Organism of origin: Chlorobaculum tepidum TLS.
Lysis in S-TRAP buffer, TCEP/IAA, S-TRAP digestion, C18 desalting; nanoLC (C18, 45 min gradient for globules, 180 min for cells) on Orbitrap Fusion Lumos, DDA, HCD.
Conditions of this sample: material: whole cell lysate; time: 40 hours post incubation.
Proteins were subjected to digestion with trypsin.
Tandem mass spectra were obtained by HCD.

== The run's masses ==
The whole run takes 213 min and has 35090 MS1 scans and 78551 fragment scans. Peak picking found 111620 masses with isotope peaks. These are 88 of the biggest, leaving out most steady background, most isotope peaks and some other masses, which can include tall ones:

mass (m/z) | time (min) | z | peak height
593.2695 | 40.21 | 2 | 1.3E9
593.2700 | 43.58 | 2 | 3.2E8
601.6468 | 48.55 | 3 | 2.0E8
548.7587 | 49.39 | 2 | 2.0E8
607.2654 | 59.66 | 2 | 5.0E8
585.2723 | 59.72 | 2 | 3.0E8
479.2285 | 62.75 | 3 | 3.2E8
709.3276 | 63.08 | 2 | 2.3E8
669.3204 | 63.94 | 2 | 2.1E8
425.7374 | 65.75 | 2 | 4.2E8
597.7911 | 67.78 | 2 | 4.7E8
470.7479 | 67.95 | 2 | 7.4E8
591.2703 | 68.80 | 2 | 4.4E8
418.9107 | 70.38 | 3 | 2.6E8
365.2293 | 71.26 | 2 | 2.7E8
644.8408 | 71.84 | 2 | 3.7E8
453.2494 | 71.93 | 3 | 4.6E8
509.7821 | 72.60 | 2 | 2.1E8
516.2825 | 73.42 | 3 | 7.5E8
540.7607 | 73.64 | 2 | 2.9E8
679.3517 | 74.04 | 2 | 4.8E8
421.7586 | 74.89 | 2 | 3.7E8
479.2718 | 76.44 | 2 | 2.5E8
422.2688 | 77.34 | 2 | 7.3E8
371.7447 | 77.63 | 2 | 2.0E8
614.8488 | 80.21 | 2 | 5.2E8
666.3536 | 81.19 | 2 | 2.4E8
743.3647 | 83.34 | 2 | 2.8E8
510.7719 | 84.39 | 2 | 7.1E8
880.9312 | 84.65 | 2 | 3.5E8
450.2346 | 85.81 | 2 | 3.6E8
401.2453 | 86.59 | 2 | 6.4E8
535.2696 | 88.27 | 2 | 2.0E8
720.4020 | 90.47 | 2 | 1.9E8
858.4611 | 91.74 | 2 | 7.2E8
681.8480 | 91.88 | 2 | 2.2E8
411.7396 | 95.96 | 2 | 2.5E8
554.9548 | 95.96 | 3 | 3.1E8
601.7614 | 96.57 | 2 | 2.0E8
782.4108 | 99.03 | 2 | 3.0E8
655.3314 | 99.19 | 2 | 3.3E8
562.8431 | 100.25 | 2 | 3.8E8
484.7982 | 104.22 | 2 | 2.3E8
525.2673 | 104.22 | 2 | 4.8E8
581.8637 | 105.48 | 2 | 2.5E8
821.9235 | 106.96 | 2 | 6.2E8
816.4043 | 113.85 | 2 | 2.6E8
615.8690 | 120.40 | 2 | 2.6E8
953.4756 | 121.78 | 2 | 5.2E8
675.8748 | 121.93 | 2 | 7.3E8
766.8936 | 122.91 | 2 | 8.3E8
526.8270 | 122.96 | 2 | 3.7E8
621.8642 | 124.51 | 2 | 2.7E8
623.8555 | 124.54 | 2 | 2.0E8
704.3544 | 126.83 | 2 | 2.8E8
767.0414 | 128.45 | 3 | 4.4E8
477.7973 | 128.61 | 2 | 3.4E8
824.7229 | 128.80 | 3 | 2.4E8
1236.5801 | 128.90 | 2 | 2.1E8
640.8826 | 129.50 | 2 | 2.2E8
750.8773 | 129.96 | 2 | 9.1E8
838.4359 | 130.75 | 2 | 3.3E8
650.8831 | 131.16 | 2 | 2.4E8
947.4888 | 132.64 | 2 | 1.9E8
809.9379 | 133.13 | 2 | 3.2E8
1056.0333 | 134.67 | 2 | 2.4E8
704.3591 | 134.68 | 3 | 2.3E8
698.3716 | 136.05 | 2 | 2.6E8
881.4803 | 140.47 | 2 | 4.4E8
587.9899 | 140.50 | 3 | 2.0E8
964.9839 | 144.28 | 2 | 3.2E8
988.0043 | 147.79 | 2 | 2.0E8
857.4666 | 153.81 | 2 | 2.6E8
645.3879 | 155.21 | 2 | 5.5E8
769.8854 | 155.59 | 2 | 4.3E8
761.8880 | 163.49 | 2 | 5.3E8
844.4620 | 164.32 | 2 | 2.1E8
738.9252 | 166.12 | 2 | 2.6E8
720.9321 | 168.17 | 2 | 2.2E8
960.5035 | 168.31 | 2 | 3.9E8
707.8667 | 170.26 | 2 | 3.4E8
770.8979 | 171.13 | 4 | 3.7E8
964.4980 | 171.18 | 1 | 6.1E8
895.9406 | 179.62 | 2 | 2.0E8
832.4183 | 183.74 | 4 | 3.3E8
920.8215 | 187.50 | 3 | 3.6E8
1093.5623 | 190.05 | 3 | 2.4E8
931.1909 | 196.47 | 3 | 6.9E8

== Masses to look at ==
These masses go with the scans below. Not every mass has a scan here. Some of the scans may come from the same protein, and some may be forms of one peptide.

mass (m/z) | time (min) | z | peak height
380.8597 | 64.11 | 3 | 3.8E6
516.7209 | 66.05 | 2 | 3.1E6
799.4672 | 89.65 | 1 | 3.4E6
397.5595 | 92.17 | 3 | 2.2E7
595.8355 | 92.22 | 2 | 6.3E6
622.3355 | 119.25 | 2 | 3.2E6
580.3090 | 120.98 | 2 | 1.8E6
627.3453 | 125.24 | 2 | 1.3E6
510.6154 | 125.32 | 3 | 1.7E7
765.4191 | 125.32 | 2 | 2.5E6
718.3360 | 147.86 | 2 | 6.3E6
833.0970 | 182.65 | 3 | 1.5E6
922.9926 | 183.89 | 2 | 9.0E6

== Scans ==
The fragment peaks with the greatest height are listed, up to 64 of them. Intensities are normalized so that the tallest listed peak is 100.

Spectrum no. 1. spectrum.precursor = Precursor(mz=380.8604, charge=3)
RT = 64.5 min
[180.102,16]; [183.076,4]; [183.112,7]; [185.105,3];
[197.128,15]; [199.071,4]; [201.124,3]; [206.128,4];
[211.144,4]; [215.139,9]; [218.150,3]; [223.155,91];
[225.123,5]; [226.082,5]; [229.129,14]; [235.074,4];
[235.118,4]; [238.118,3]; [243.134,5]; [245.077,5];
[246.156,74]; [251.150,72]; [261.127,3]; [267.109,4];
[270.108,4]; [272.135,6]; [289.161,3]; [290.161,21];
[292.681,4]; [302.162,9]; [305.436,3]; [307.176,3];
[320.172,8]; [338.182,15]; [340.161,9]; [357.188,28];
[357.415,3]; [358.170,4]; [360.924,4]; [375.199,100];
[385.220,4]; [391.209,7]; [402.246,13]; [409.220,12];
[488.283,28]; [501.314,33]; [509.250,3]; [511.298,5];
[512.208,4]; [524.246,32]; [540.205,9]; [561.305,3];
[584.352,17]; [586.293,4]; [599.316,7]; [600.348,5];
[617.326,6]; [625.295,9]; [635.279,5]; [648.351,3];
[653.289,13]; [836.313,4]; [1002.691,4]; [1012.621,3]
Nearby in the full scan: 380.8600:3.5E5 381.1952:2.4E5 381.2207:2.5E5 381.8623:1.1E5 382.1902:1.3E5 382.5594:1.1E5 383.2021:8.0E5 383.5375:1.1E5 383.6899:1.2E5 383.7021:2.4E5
First choice: HISADELEAR - 99%
Peak annotations:
[180.102,16] (none); [183.076,4] (none); [183.112,7] (IS-H2O internal); [185.105,3] (none);
[197.128,15] (none); [199.071,4] (none); [201.124,3] (IS internal); [206.128,4] (none);
[211.144,4] (none); [215.139,9] (EL-CO internal); [218.150,3] (none); [223.155,91] (a2+);
[225.123,5] (EL-H2O internal); [226.082,5] (none); [229.129,14] (y2-NH3+); [235.074,4] (none);
[235.118,4] (none); [238.118,3] (none); [243.134,5] (EL internal); [245.077,5] (DE internal);
[246.156,74] (y2+); [251.150,72] (b2+); [261.127,3] (none); [267.109,4] (none);
[270.108,4] (none); [272.135,6] (none); [289.161,3] (none); [290.161,21] (none);
[292.681,4] (none); [302.162,9] (none); [305.436,3] (none); [307.176,3] (none);
[320.172,8] (b3-H2O+); [338.182,15] (b3+); [340.161,9] (none); [357.188,28] (y3-H2O+);
[357.415,3] (none); [358.170,4] (y3-NH3+); [360.924,4] (none); [375.199,100] (y3+);
[385.220,4] (none); [391.209,7] (b4-H2O+); [402.246,13] (none); [409.220,12] (b4+);
[488.283,28] (y4+); [501.314,33] (none); [509.250,3] (none); [511.298,5] (none);
[512.208,4] (none); [524.246,32] (b5+); [540.205,9] (none); [561.305,3] (none);
[584.352,17] (none); [586.293,4] (none); [599.316,7] (y5-H2O+); [600.348,5] (none);
[617.326,6] (y5+); [625.295,9] (a6+); [635.279,5] (b6-H2O+); [648.351,3] (none);
[653.289,13] (b6+); [836.313,4] (none); [1002.691,4] (none); [1012.621,3] (none)

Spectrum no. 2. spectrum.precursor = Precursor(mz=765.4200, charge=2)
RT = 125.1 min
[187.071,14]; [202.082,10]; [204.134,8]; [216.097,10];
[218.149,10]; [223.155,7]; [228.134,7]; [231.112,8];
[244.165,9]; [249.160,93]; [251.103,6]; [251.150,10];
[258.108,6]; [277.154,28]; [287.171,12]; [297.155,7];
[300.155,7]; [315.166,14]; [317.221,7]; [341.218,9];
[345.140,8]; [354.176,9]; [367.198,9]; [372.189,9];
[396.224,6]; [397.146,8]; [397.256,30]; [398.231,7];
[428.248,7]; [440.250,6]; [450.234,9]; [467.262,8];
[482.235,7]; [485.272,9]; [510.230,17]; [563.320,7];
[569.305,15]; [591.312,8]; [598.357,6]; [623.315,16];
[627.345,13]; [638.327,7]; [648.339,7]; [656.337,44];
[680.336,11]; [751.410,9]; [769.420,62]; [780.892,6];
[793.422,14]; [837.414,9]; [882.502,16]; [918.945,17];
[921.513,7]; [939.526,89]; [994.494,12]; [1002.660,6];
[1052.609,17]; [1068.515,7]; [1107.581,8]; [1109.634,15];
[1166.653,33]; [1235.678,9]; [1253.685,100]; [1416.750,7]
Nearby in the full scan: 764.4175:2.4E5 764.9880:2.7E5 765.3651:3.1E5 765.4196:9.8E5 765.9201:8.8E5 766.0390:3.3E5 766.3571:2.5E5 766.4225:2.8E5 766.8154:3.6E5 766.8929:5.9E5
First choice: LYSGGLGILSGDHIK - 99%
Peak annotations:
[187.071,14] (none); [202.082,10] (SGG internal); [204.134,8] (none); [216.097,10] (none);
[218.149,10] (none); [223.155,7] (HI-CO internal); [228.134,7] (GGL internal); [231.112,8] (none);
[244.165,9] (none); [249.160,93] (a2+); [251.103,6] (YS internal); [251.150,10] (HI internal);
[258.108,6] (none); [277.154,28] (b2+); [287.171,12] (none); [297.155,7] (none);
[300.155,7] (none); [315.166,14] (SGGL internal); [317.221,7] (none); [341.218,9] (GLGI internal);
[345.140,8] (none); [354.176,9] (none); [367.198,9] (none); [372.189,9] (none);
[396.224,6] (none); [397.146,8] (SGDH internal); [397.256,30] (y3+); [398.231,7] (none);
[428.248,7] (none); [440.250,6] (none); [450.234,9] (none); [467.262,8] (none);
[482.235,7] (none); [485.272,9] (none); [510.230,17] (none); [563.320,7] (a6+);
[569.305,15] (y5+); [591.312,8] (b6+); [598.357,6] (none); [623.315,16] (none);
[627.345,13] (y13++); [638.327,7] (y6-H2O+); [648.339,7] (b7+); [656.337,44] (y6+);
[680.336,11] (none); [751.410,9] (y7-H2O+); [769.420,62] (y7+); [780.892,6] (none);
[793.422,14] (none); [837.414,9] (none); [882.502,16] (y8+); [918.945,17] (none);
[921.513,7] (y9-H2O+); [939.526,89] (y9+); [994.494,12] (none); [1002.660,6] (none);
[1052.609,17] (y10+); [1068.515,7] (none); [1107.581,8] (none); [1109.634,15] (y11+);
[1166.653,33] (y12+); [1235.678,9] (y13-H2O+); [1253.685,100] (y13+); [1416.750,7] (y14+)

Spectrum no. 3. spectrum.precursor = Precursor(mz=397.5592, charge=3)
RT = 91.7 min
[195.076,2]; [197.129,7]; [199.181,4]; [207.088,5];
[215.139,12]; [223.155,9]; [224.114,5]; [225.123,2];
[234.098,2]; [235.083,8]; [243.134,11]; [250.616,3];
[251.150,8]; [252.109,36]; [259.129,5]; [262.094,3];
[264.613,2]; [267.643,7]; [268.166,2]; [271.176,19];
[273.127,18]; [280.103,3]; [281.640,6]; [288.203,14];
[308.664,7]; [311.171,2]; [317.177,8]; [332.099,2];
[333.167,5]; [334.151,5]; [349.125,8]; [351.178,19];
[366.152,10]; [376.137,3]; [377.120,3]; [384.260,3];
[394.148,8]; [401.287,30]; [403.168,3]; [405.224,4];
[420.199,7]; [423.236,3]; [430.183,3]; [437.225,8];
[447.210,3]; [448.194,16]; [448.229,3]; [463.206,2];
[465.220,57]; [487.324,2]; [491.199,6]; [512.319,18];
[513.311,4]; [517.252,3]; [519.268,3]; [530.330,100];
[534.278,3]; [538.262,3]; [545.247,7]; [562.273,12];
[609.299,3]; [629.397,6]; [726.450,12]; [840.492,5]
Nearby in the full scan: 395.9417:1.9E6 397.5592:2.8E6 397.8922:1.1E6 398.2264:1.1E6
First choice: VNHNPVELLR - 99%
Peak annotations:
[195.076,2] (none); [197.129,7] (PV internal); [199.181,4] (none); [207.088,5] (none);
[215.139,12] (EL-CO internal); [223.155,9] (none); [224.114,5] (NH-CO internal); [225.123,2] (EL-H2O internal);
[234.098,2] (none); [235.083,8] (none); [243.134,11] (EL internal); [250.616,3] (none);
[251.150,8] (none); [252.109,36] (NH internal); [259.129,5] (none); [262.094,3] (none);
[264.613,2] (none); [267.643,7] (none); [268.166,2] (none); [271.176,19] (y2-NH3+);
[273.127,18] (b5-NH3++); [280.103,3] (none); [281.640,6] (b5++); [288.203,14] (y2+);
[308.664,7] (none); [311.171,2] (NPV internal); [317.177,8] (none); [332.099,2] (none);
[333.167,5] (b3-H2O+); [334.151,5] (b3-NH3+); [349.125,8] (none); [351.178,19] (b3+);
[366.152,10] (NHN internal); [376.137,3] (none); [377.120,3] (none); [384.260,3] (y3-NH3+);
[394.148,8] (none); [401.287,30] (y3+); [403.168,3] (none); [405.224,4] (none);
[420.199,7] (none); [423.236,3] (none); [430.183,3] (none); [437.225,8] (a4+);
[447.210,3] (b4-H2O+); [448.194,16] (b4-NH3+); [448.229,3] (HNPV internal); [463.206,2] (NHNP internal);
[465.220,57] (b4+); [487.324,2] (none); [491.199,6] (none); [512.319,18] (y4-H2O+);
[513.311,4] (none); [517.252,3] (none); [519.268,3] (none); [530.330,100] (y4+);
[534.278,3] (a5+); [538.262,3] (none); [545.247,7] (b5-NH3+); [562.273,12] (b5+);
[609.299,3] (none); [629.397,6] (y5+); [726.450,12] (y6+); [840.492,5] (y7+)

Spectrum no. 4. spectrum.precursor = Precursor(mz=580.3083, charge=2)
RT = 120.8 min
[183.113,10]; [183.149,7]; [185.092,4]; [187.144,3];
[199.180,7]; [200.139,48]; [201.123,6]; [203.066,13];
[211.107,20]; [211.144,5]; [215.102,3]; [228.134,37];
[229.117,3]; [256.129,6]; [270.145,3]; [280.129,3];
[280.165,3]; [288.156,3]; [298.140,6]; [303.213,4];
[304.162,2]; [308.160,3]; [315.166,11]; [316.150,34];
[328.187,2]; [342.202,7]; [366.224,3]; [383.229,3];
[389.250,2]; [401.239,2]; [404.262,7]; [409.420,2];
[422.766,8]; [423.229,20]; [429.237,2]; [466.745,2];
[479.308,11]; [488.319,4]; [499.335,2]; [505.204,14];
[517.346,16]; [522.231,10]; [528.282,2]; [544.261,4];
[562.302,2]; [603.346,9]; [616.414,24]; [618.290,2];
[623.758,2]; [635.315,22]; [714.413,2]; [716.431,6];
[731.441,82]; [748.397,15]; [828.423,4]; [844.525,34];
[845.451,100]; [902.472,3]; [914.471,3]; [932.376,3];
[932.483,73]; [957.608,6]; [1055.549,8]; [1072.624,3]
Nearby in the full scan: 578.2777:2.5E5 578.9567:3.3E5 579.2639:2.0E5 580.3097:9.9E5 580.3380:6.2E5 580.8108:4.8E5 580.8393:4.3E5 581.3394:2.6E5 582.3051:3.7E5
First choice: NLSPLLW[+31.9898]ER - 90%
Peak annotations:
[183.113,10] (LS-H2O internal); [183.149,7] (PL-CO internal); [185.092,4] (SP internal); [187.144,3] (none);
[199.180,7] (none); [200.139,48] (a2+); [201.123,6] (LS internal); [203.066,13] (none);
[211.107,20] (b2-NH3+); [211.144,5] (PL internal); [215.102,3] (none); [228.134,37] (b2+);
[229.117,3] (none); [256.129,6] (none); [270.145,3] (none); [280.129,3] (none);
[280.165,3] (none); [288.156,3] (none); [298.140,6] (b3-NH3+); [303.213,4] (none);
[304.162,2] (y2+); [308.160,3] (none); [315.166,11] (b3+); [316.150,34] (none);
[328.187,2] (none); [342.202,7] (none); [366.224,3] (none); [383.229,3] (none);
[389.250,2] (none); [401.239,2] (none); [404.262,7] (none); [409.420,2] (none);
[422.766,8] (none); [423.229,20] (y6++); [429.237,2] (none); [466.745,2] (y7++);
[479.308,11] (none); [488.319,4] (none); [499.335,2] (none); [505.204,14] (y3-NH3+);
[517.346,16] (none); [522.231,10] (y3+); [528.282,2] (none); [544.261,4] (none);
[562.302,2] (none); [603.346,9] (none); [616.414,24] (none); [618.290,2] (y4-NH3+);
[623.758,2] (none); [635.315,22] (y4+); [714.413,2] (none); [716.431,6] (none);
[731.441,82] (none); [748.397,15] (y5+); [828.423,4] (y6-NH3+); [844.525,34] (none);
[845.451,100] (y6+); [902.472,3] (none); [914.471,3] (y7-H2O+); [932.376,3] (none);
[932.483,73] (y7+); [957.608,6] (none); [1055.549,8] (none); [1072.624,3] (none)

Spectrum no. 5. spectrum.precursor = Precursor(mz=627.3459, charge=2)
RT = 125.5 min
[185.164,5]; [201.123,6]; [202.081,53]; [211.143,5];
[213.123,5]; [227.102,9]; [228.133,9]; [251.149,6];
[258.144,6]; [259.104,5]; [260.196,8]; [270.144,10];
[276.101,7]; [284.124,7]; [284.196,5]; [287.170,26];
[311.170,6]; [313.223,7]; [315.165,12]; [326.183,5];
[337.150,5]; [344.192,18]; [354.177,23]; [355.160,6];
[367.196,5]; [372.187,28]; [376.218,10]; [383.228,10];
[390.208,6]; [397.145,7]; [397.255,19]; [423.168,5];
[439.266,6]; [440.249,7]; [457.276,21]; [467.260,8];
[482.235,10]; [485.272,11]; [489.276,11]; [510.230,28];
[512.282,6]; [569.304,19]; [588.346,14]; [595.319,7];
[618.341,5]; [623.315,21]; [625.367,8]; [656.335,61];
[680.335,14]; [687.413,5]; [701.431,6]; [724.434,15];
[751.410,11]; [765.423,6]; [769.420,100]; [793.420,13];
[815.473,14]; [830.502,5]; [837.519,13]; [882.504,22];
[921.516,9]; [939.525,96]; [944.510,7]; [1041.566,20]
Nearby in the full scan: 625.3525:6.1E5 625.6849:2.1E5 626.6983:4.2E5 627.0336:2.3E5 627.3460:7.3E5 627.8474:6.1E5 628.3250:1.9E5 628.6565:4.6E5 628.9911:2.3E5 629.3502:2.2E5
Relative to scan 2, this peptide measures about 276.15 Da lighter. The peaks in common include that scan's y3+, y5+, y6+, y7+, y8+ and y9+. Shifted by that mass: that scan's b6+ to 315.165 (b4+ here), b7+ to 372.187 (b5+ here).
First choice: SGGLGILSGDHIK - 99%
Peak annotations:
[185.164,5] (none); [201.123,6] (LS internal); [202.081,53] (b3+); [211.143,5] (none);
[213.123,5] (none); [227.102,9] (none); [228.133,9] (GGL internal); [251.149,6] (HI internal);
[258.144,6] (LSG internal); [259.104,5] (none); [260.196,8] (y2+); [270.144,10] (none);
[276.101,7] (none); [284.124,7] (none); [284.196,5] (LGI internal); [287.170,26] (a4+);
[311.170,6] (none); [313.223,7] (none); [315.165,12] (b4+); [326.183,5] (none);
[337.150,5] (none); [344.192,18] (a5+); [354.177,23] (b5-H2O+); [355.160,6] (none);
[367.196,5] (none); [372.187,28] (b5+); [376.218,10] (none); [383.228,10] (none);
[390.208,6] (none); [397.145,7] (SGDH internal); [397.255,19] (y3+); [423.168,5] (none);
[439.266,6] (none); [440.249,7] (none); [457.276,21] (a6+); [467.260,8] (b6-H2O+);
[482.235,10] (none); [485.272,11] (b6+); [489.276,11] (none); [510.230,28] (none);
[512.282,6] (y4+); [569.304,19] (y5+); [588.346,14] (none); [595.319,7] (none);
[618.341,5] (precursor-H2O++); [623.315,21] (none); [625.367,8] (none); [656.335,61] (y6+);
[680.335,14] (none); [687.413,5] (none); [701.431,6] (none); [724.434,15] (none);
[751.410,11] (y7-H2O+); [765.423,6] (none); [769.420,100] (y7+); [793.420,13] (none);
[815.473,14] (none); [830.502,5] (none); [837.519,13] (none); [882.504,22] (y8+);
[921.516,9] (y9-H2O+); [939.525,96] (y9+); [944.510,7] (none); [1041.566,20] (none)

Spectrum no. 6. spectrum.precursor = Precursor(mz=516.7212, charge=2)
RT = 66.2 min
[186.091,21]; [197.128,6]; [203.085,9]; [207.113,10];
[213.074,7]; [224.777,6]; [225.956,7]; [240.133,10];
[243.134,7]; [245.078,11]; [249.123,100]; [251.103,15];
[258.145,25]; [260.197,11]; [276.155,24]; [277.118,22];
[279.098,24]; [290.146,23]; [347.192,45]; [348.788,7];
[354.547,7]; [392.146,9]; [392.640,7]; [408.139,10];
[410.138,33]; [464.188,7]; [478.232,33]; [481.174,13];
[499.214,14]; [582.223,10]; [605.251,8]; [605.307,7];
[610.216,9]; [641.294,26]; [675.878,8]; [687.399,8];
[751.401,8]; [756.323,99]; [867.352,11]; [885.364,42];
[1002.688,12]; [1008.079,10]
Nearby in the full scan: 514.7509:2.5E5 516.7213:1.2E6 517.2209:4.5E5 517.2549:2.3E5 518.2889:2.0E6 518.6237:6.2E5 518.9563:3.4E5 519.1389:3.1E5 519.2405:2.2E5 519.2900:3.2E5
First choice: FEDYMAEK - 99%
Peak annotations:
[186.091,21] (none); [197.128,6] (none); [203.085,9] (MA internal); [207.113,10] (none);
[213.074,7] (none); [224.777,6] (none); [225.956,7] (none); [240.133,10] (none);
[243.134,7] (none); [245.078,11] (ED internal); [249.123,100] (a2+); [251.103,15] (DY-CO internal);
[258.145,25] (y2-H2O+); [260.197,11] (none); [276.155,24] (y2+); [277.118,22] (b2+);
[279.098,24] (DY internal); [290.146,23] (none); [347.192,45] (y3+); [348.788,7] (none);
[354.547,7] (none); [392.146,9] (b3+); [392.640,7] (none); [408.139,10] (EDY internal);
[410.138,33] (DYM internal); [464.188,7] (none); [478.232,33] (y4+); [481.174,13] (DYMA internal);
[499.214,14] (none); [582.223,10] (none); [605.251,8] (none); [605.307,7] (none);
[610.216,9] (none); [641.294,26] (y5+); [675.878,8] (none); [687.399,8] (none);
[751.401,8] (none); [756.323,99] (y6+); [867.352,11] (y7-H2O+); [885.364,42] (y7+);
[1002.688,12] (none); [1008.079,10] (none)

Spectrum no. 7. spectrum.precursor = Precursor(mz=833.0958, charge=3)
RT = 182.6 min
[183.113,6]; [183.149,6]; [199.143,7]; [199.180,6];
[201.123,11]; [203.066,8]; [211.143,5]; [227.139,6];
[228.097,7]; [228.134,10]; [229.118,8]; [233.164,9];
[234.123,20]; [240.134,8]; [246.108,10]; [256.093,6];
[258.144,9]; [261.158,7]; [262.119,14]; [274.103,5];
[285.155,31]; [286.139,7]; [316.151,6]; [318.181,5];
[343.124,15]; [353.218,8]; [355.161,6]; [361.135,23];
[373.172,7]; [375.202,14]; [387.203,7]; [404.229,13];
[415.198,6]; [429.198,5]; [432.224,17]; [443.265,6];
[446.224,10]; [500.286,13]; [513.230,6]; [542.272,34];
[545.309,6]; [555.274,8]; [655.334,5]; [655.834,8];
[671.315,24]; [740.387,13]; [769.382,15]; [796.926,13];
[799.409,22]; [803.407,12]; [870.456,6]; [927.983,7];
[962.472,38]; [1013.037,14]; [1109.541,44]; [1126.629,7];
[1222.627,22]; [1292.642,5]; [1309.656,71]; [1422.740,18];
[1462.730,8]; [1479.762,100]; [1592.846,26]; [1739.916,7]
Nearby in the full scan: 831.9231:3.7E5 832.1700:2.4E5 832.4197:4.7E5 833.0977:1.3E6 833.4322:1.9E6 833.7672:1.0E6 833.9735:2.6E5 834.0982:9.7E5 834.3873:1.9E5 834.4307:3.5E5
First choice: SASDLGLNFIGISLFYKEGYFR - 99%
Peak annotations:
[183.113,6] (IS-H2O internal); [183.149,6] (none); [199.143,7] (none); [199.180,6] (none);
[201.123,11] (IS internal); [203.066,8] (SD internal); [211.143,5] (none); [227.139,6] (none);
[228.097,7] (b3-H2O+); [228.134,10] (LN internal); [229.118,8] (DL internal); [233.164,9] (FI-CO internal);
[234.123,20] (NF-CO internal); [240.134,8] (KE-H2O internal); [246.108,10] (b3+); [256.093,6] (ASD-H2O internal);
[258.144,9] (KE internal); [261.158,7] (FI internal); [262.119,14] (NF internal); [274.103,5] (ASD internal);
[285.155,31] (GLN internal); [286.139,7] (DLG internal); [316.151,6] (SDL internal); [318.181,5] (FIG internal);
[343.124,15] (b4-H2O+); [353.218,8] (none); [355.161,6] (none); [361.135,23] (b4+);
[373.172,7] (SDLG internal); [375.202,14] (LNF internal); [387.203,7] (none); [404.229,13] (none);
[415.198,6] (none); [429.198,5] (none); [432.224,17] (GLNF internal); [443.265,6] (none);
[446.224,10] (none); [500.286,13] (none); [513.230,6] (b6-H2O+); [542.272,34] (y4+);
[545.309,6] (none); [555.274,8] (y8++); [655.334,5] (y10++); [655.834,8] (y10++ isotope);
[671.315,24] (y5+); [740.387,13] (y12++); [769.382,15] (none); [796.926,13] (y13++);
[799.409,22] (y6+); [803.407,12] (none); [870.456,6] (y14++); [927.983,7] (none);
[962.472,38] (y7+); [1013.037,14] (none); [1109.541,44] (y8+); [1126.629,7] (none);
[1222.627,22] (y9+); [1292.642,5] (none); [1309.656,71] (y10+); [1422.740,18] (y11+);
[1462.730,8] (y12-NH3+); [1479.762,100] (y12+); [1592.846,26] (y13+); [1739.916,7] (y14+)

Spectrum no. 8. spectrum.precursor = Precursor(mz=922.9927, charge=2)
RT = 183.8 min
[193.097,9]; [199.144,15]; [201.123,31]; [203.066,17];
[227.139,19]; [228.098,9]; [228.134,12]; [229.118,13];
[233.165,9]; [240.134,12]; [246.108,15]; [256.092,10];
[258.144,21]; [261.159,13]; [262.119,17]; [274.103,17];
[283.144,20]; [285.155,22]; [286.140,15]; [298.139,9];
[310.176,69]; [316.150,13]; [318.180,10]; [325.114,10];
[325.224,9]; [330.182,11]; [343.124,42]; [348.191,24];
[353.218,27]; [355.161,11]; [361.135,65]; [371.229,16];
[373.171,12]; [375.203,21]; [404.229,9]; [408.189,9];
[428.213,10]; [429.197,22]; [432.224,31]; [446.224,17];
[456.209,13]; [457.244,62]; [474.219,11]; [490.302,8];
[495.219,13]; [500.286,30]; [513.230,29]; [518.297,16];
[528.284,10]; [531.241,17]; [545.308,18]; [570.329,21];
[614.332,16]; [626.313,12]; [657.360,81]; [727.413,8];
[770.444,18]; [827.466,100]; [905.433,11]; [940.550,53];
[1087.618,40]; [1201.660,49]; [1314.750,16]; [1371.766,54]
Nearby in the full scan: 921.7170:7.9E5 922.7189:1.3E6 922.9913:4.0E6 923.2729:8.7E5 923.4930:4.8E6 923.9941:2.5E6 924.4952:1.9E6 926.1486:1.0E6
Against scan 7, the neutral mass is about 652.29 Da lighter. Recurring here: scan 7's b3+ and b4+. Shifted by that mass: scan 7's y7+ to 310.176 (y2+ here), y8+ to 457.244 (y3+ here), y9+ to 570.329 (y4+ here), y10+ to 657.360 (y5+ here), y11+ to 770.444 (y6+ here).
First choice: SASDLGLNFIGISLFYK - 99%
Peak annotations:
[193.097,9] (none); [199.144,15] (none); [201.123,31] (IS internal); [203.066,17] (SD internal);
[227.139,19] (none); [228.098,9] (b3-H2O+); [228.134,12] (LN internal); [229.118,13] (DL internal);
[233.165,9] (FI-CO internal); [240.134,12] (GIS-H2O internal); [246.108,15] (b3+); [256.092,10] (ASD-H2O internal);
[258.144,21] (GIS internal); [261.159,13] (FI internal); [262.119,17] (NF internal); [274.103,17] (ASD internal);
[283.144,20] (none); [285.155,22] (GLN internal); [286.140,15] (DLG internal); [298.139,9] (SDL-H2O internal);
[310.176,69] (y2+); [316.150,13] (SDL internal); [318.180,10] (FIG internal); [325.114,10] (none);
[325.224,9] (none); [330.182,11] (SLF-H2O internal); [343.124,42] (b4-H2O+); [348.191,24] (SLF internal);
[353.218,27] (none); [355.161,11] (none); [361.135,65] (b4+); [371.229,16] (IGIS internal);
[373.171,12] (SDLG internal); [375.203,21] (LNF internal); [404.229,9] (none); [408.189,9] (none);
[428.213,10] (none); [429.197,22] (none); [432.224,31] (GLNF internal); [446.224,17] (a5+);
[456.209,13] (b5-H2O+); [457.244,62] (y3+); [474.219,11] (b5+); [490.302,8] (none);
[495.219,13] (none); [500.286,30] (none); [513.230,29] (b6-H2O+); [518.297,16] (none);
[528.284,10] (none); [531.241,17] (b6+); [545.308,18] (none); [570.329,21] (y4+);
[614.332,16] (none); [626.313,12] (b7-H2O+); [657.360,81] (y5+); [727.413,8] (none);
[770.444,18] (y6+); [827.466,100] (y7+); [905.433,11] (b9+); [940.550,53] (y8+);
[1087.618,40] (y9+); [1201.660,49] (y10+); [1314.750,16] (y11+); [1371.766,54] (y12+)

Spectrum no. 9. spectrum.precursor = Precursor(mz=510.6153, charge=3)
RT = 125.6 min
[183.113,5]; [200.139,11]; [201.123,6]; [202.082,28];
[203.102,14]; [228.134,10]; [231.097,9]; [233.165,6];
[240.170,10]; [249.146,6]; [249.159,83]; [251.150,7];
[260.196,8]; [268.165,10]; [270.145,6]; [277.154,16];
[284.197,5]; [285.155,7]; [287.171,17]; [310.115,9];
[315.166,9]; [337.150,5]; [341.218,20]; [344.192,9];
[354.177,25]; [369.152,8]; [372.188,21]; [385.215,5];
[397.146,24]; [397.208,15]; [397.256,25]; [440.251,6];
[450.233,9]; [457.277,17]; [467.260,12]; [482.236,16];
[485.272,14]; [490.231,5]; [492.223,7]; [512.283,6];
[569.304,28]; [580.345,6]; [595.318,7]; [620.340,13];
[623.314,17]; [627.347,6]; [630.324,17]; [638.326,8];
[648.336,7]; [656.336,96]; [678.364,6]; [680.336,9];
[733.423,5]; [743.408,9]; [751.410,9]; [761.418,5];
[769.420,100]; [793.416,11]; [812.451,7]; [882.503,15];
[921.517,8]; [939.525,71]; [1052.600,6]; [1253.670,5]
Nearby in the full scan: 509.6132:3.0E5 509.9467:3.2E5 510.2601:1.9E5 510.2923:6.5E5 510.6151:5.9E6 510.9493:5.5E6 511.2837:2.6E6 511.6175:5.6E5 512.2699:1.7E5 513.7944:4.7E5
Same neutral mass as scan 2, in a different charge state. Recurring here: that scan's y3+, y5+, y6+, y7+, y8+, y9+, y10+ and y13++.
First choice: LYSGGLGILSGDHIK - 99%
Peak annotations:
[183.113,5] (LS-H2O internal); [200.139,11] (none); [201.123,6] (LS internal); [202.082,28] (SGG internal);
[203.102,14] (none); [228.134,10] (GGL internal); [231.097,9] (none); [233.165,6] (none);
[240.170,10] (none); [249.146,6] (none); [249.159,83] (a2+); [251.150,7] (HI internal);
[260.196,8] (y2+); [268.165,10] (none); [270.145,6] (none); [277.154,16] (b2+);
[284.197,5] (LGI internal); [285.155,7] (y5++); [287.171,17] (none); [310.115,9] (GDH internal);
[315.166,9] (SGGL internal); [337.150,5] (none); [341.218,20] (GLGI internal); [344.192,9] (none);
[354.177,25] (none); [369.152,8] (none); [372.188,21] (none); [385.215,5] (y7++);
[397.146,24] (SGDH internal); [397.208,15] (none); [397.256,25] (y3+); [440.251,6] (none);
[450.233,9] (none); [457.277,17] (none); [467.260,12] (none); [482.236,16] (none);
[485.272,14] (none); [490.231,5] (none); [492.223,7] (none); [512.283,6] (y4+);
[569.304,28] (y5+); [580.345,6] (none); [595.318,7] (none); [620.340,13] (a7+);
[623.314,17] (none); [627.347,6] (y13++); [630.324,17] (b7-H2O+); [638.326,8] (y6-H2O+);
[648.336,7] (b7+); [656.336,96] (y6+); [678.364,6] (none); [680.336,9] (none);
[733.423,5] (a8+); [743.408,9] (b8-H2O+); [751.410,9] (y7-H2O+); [761.418,5] (b8+);
[769.420,100] (y7+); [793.416,11] (none); [812.451,7] (none); [882.503,15] (y8+);
[921.517,8] (y9-H2O+); [939.525,71] (y9+); [1052.600,6] (y10+); [1253.670,5] (none)

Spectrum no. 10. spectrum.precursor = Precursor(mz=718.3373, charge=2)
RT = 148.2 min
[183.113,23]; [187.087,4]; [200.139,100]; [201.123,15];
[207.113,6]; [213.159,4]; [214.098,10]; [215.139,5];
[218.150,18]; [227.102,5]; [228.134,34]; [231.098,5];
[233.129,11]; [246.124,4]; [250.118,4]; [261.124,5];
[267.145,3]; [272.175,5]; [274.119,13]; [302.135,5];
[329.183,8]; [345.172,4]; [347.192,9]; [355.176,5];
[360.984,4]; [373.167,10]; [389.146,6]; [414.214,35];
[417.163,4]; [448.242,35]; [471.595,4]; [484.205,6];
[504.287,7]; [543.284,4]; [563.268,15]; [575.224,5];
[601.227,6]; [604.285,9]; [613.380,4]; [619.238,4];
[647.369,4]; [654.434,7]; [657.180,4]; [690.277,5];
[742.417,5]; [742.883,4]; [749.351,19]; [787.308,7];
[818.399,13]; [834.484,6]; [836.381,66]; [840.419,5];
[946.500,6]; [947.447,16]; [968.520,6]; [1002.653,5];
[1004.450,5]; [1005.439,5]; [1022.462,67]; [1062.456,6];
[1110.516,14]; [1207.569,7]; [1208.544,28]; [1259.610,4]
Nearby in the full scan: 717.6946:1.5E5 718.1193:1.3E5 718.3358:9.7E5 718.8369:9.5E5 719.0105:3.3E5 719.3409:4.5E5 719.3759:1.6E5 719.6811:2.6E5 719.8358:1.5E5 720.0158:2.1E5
First choice: NLWWSWDTEAK - 99%
Peak annotations:
[183.113,23] (none); [187.087,4] (none); [200.139,100] (a2+); [201.123,15] (y2-NH3+);
[207.113,6] (none); [213.159,4] (none); [214.098,10] (none); [215.139,5] (none);
[218.150,18] (y2+); [227.102,5] (none); [228.134,34] (b2+); [231.098,5] (TE internal);
[233.129,11] (none); [246.124,4] (WS-CO internal); [250.118,4] (none); [261.124,5] (none);
[267.145,3] (none); [272.175,5] (none); [274.119,13] (WS internal); [302.135,5] (TEA internal);
[329.183,8] (y3-H2O+); [345.172,4] (WW-CO internal); [347.192,9] (y3+); [355.176,5] (none);
[360.984,4] (none); [373.167,10] (WW internal); [389.146,6] (SWD internal); [414.214,35] (b3+);
[417.163,4] (DTEA internal); [448.242,35] (y4+); [471.595,4] (none); [484.205,6] (none);
[504.287,7] (none); [543.284,4] (none); [563.268,15] (y5+); [575.224,5] (WSWD internal);
[601.227,6] (none); [604.285,9] (none); [613.380,4] (none); [619.238,4] (none);
[647.369,4] (none); [654.434,7] (none); [657.180,4] (none); [690.277,5] (none);
[742.417,5] (none); [742.883,4] (none); [749.351,19] (y6+); [787.308,7] (none);
[818.399,13] (none); [834.484,6] (none); [836.381,66] (y7+); [840.419,5] (none);
[946.500,6] (none); [947.447,16] (none); [968.520,6] (none); [1002.653,5] (none);
[1004.450,5] (y8-H2O+); [1005.439,5] (y8-NH3+); [1022.462,67] (y8+); [1062.456,6] (none);
[1110.516,14] (none); [1207.569,7] (none); [1208.544,28] (y9+); [1259.610,4] (none)

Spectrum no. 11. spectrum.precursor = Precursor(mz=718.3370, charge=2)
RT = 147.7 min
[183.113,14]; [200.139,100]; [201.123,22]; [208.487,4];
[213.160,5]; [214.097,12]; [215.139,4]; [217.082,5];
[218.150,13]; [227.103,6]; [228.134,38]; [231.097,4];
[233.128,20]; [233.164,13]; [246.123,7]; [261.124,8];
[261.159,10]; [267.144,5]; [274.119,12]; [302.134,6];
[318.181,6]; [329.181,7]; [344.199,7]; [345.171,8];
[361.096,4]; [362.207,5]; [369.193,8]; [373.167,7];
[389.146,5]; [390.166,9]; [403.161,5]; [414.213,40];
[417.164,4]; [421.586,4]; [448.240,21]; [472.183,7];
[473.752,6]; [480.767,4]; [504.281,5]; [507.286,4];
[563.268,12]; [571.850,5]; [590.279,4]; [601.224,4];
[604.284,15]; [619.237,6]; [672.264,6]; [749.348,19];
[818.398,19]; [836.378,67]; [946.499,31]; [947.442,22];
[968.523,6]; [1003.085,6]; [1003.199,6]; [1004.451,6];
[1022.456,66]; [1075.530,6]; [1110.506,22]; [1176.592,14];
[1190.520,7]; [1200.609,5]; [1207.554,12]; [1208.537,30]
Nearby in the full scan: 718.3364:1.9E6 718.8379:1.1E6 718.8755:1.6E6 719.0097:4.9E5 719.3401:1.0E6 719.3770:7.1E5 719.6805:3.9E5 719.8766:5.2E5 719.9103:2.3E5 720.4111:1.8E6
Same precursor as scan 10. The peaks in common include scan 10's b3+, y2+, y4+, y5+, y6+, y7+, y8+ and y9+.
First choice: NLWWSWDTEAK - 99%
Peak annotations:
[183.113,14] (none); [200.139,100] (a2+); [201.123,22] (y2-NH3+); [208.487,4] (none);
[213.160,5] (none); [214.097,12] (none); [215.139,4] (none); [217.082,5] (DT internal);
[218.150,13] (y2+); [227.103,6] (none); [228.134,38] (b2+); [231.097,4] (TE internal);
[233.128,20] (none); [233.164,13] (none); [246.123,7] (WS-CO internal); [261.124,8] (none);
[261.159,10] (none); [267.144,5] (none); [274.119,12] (WS internal); [302.134,6] (TEA internal);
[318.181,6] (none); [329.181,7] (y3-H2O+); [344.199,7] (none); [345.171,8] (WW-CO internal);
[361.096,4] (none); [362.207,5] (none); [369.193,8] (none); [373.167,7] (WW internal);
[389.146,5] (SWD internal); [390.166,9] (none); [403.161,5] (WDT internal); [414.213,40] (b3+);
[417.164,4] (DTEA internal); [421.586,4] (none); [448.240,21] (y4+); [472.183,7] (none);
[473.752,6] (none); [480.767,4] (none); [504.281,5] (none); [507.286,4] (none);
[563.268,12] (y5+); [571.850,5] (none); [590.279,4] (none); [601.224,4] (none);
[604.284,15] (none); [619.237,6] (none); [672.264,6] (none); [749.348,19] (y6+);
[818.398,19] (none); [836.378,67] (y7+); [946.499,31] (none); [947.442,22] (none);
[968.523,6] (none); [1003.085,6] (none); [1003.199,6] (none); [1004.451,6] (y8-H2O+);
[1022.456,66] (y8+); [1075.530,6] (none); [1110.506,22] (none); [1176.592,14] (none);
[1190.520,7] (y9-H2O+); [1200.609,5] (none); [1207.554,12] (none); [1208.537,30] (y9+)

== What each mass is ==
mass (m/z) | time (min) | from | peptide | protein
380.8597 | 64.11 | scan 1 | HISADELEAR | Glycogen phosphorylase family protein (Q8KC30)
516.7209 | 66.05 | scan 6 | FEDYMAEK | Glycogen phosphorylase family protein (Q8KC30)
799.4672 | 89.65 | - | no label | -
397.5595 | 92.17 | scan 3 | VNHNPVELLR | Glycogen phosphorylase family protein (Q8KC30)
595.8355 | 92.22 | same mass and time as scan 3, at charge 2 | VNHNPVELLR | Glycogen phosphorylase family protein (Q8KC30)
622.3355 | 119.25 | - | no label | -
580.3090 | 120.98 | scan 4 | NLSPLLW[+31.9898]ER | Glycogen phosphorylase family protein (Q8KC30)
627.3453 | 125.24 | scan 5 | SGGLGILSGDHIK | Glycogen phosphorylase family protein (Q8KC30)
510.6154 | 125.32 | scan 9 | LYSGGLGILSGDHIK | Glycogen phosphorylase family protein (Q8KC30)
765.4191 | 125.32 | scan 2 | LYSGGLGILSGDHIK | Glycogen phosphorylase family protein (Q8KC30)
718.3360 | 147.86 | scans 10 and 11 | NLWWSWDTEAK | Glycogen phosphorylase family protein (Q8KC30)
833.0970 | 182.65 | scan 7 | SASDLGLNFIGISLFYKEGYFR | Glycogen phosphorylase family protein (Q8KC30)
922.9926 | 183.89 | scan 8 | SASDLGLNFIGISLFYK | Glycogen phosphorylase family protein (Q8KC30)

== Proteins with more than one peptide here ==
- Scans 1, 2, 3, 4, 5, 6, 7, 8, 9, 10 and 11: 9 peptides of Glycogen phosphorylase family protein (CT1596, Q8KC30). These scans cover residues 14-24, 29-57, 73-80 and 111-147 of its 707 residues.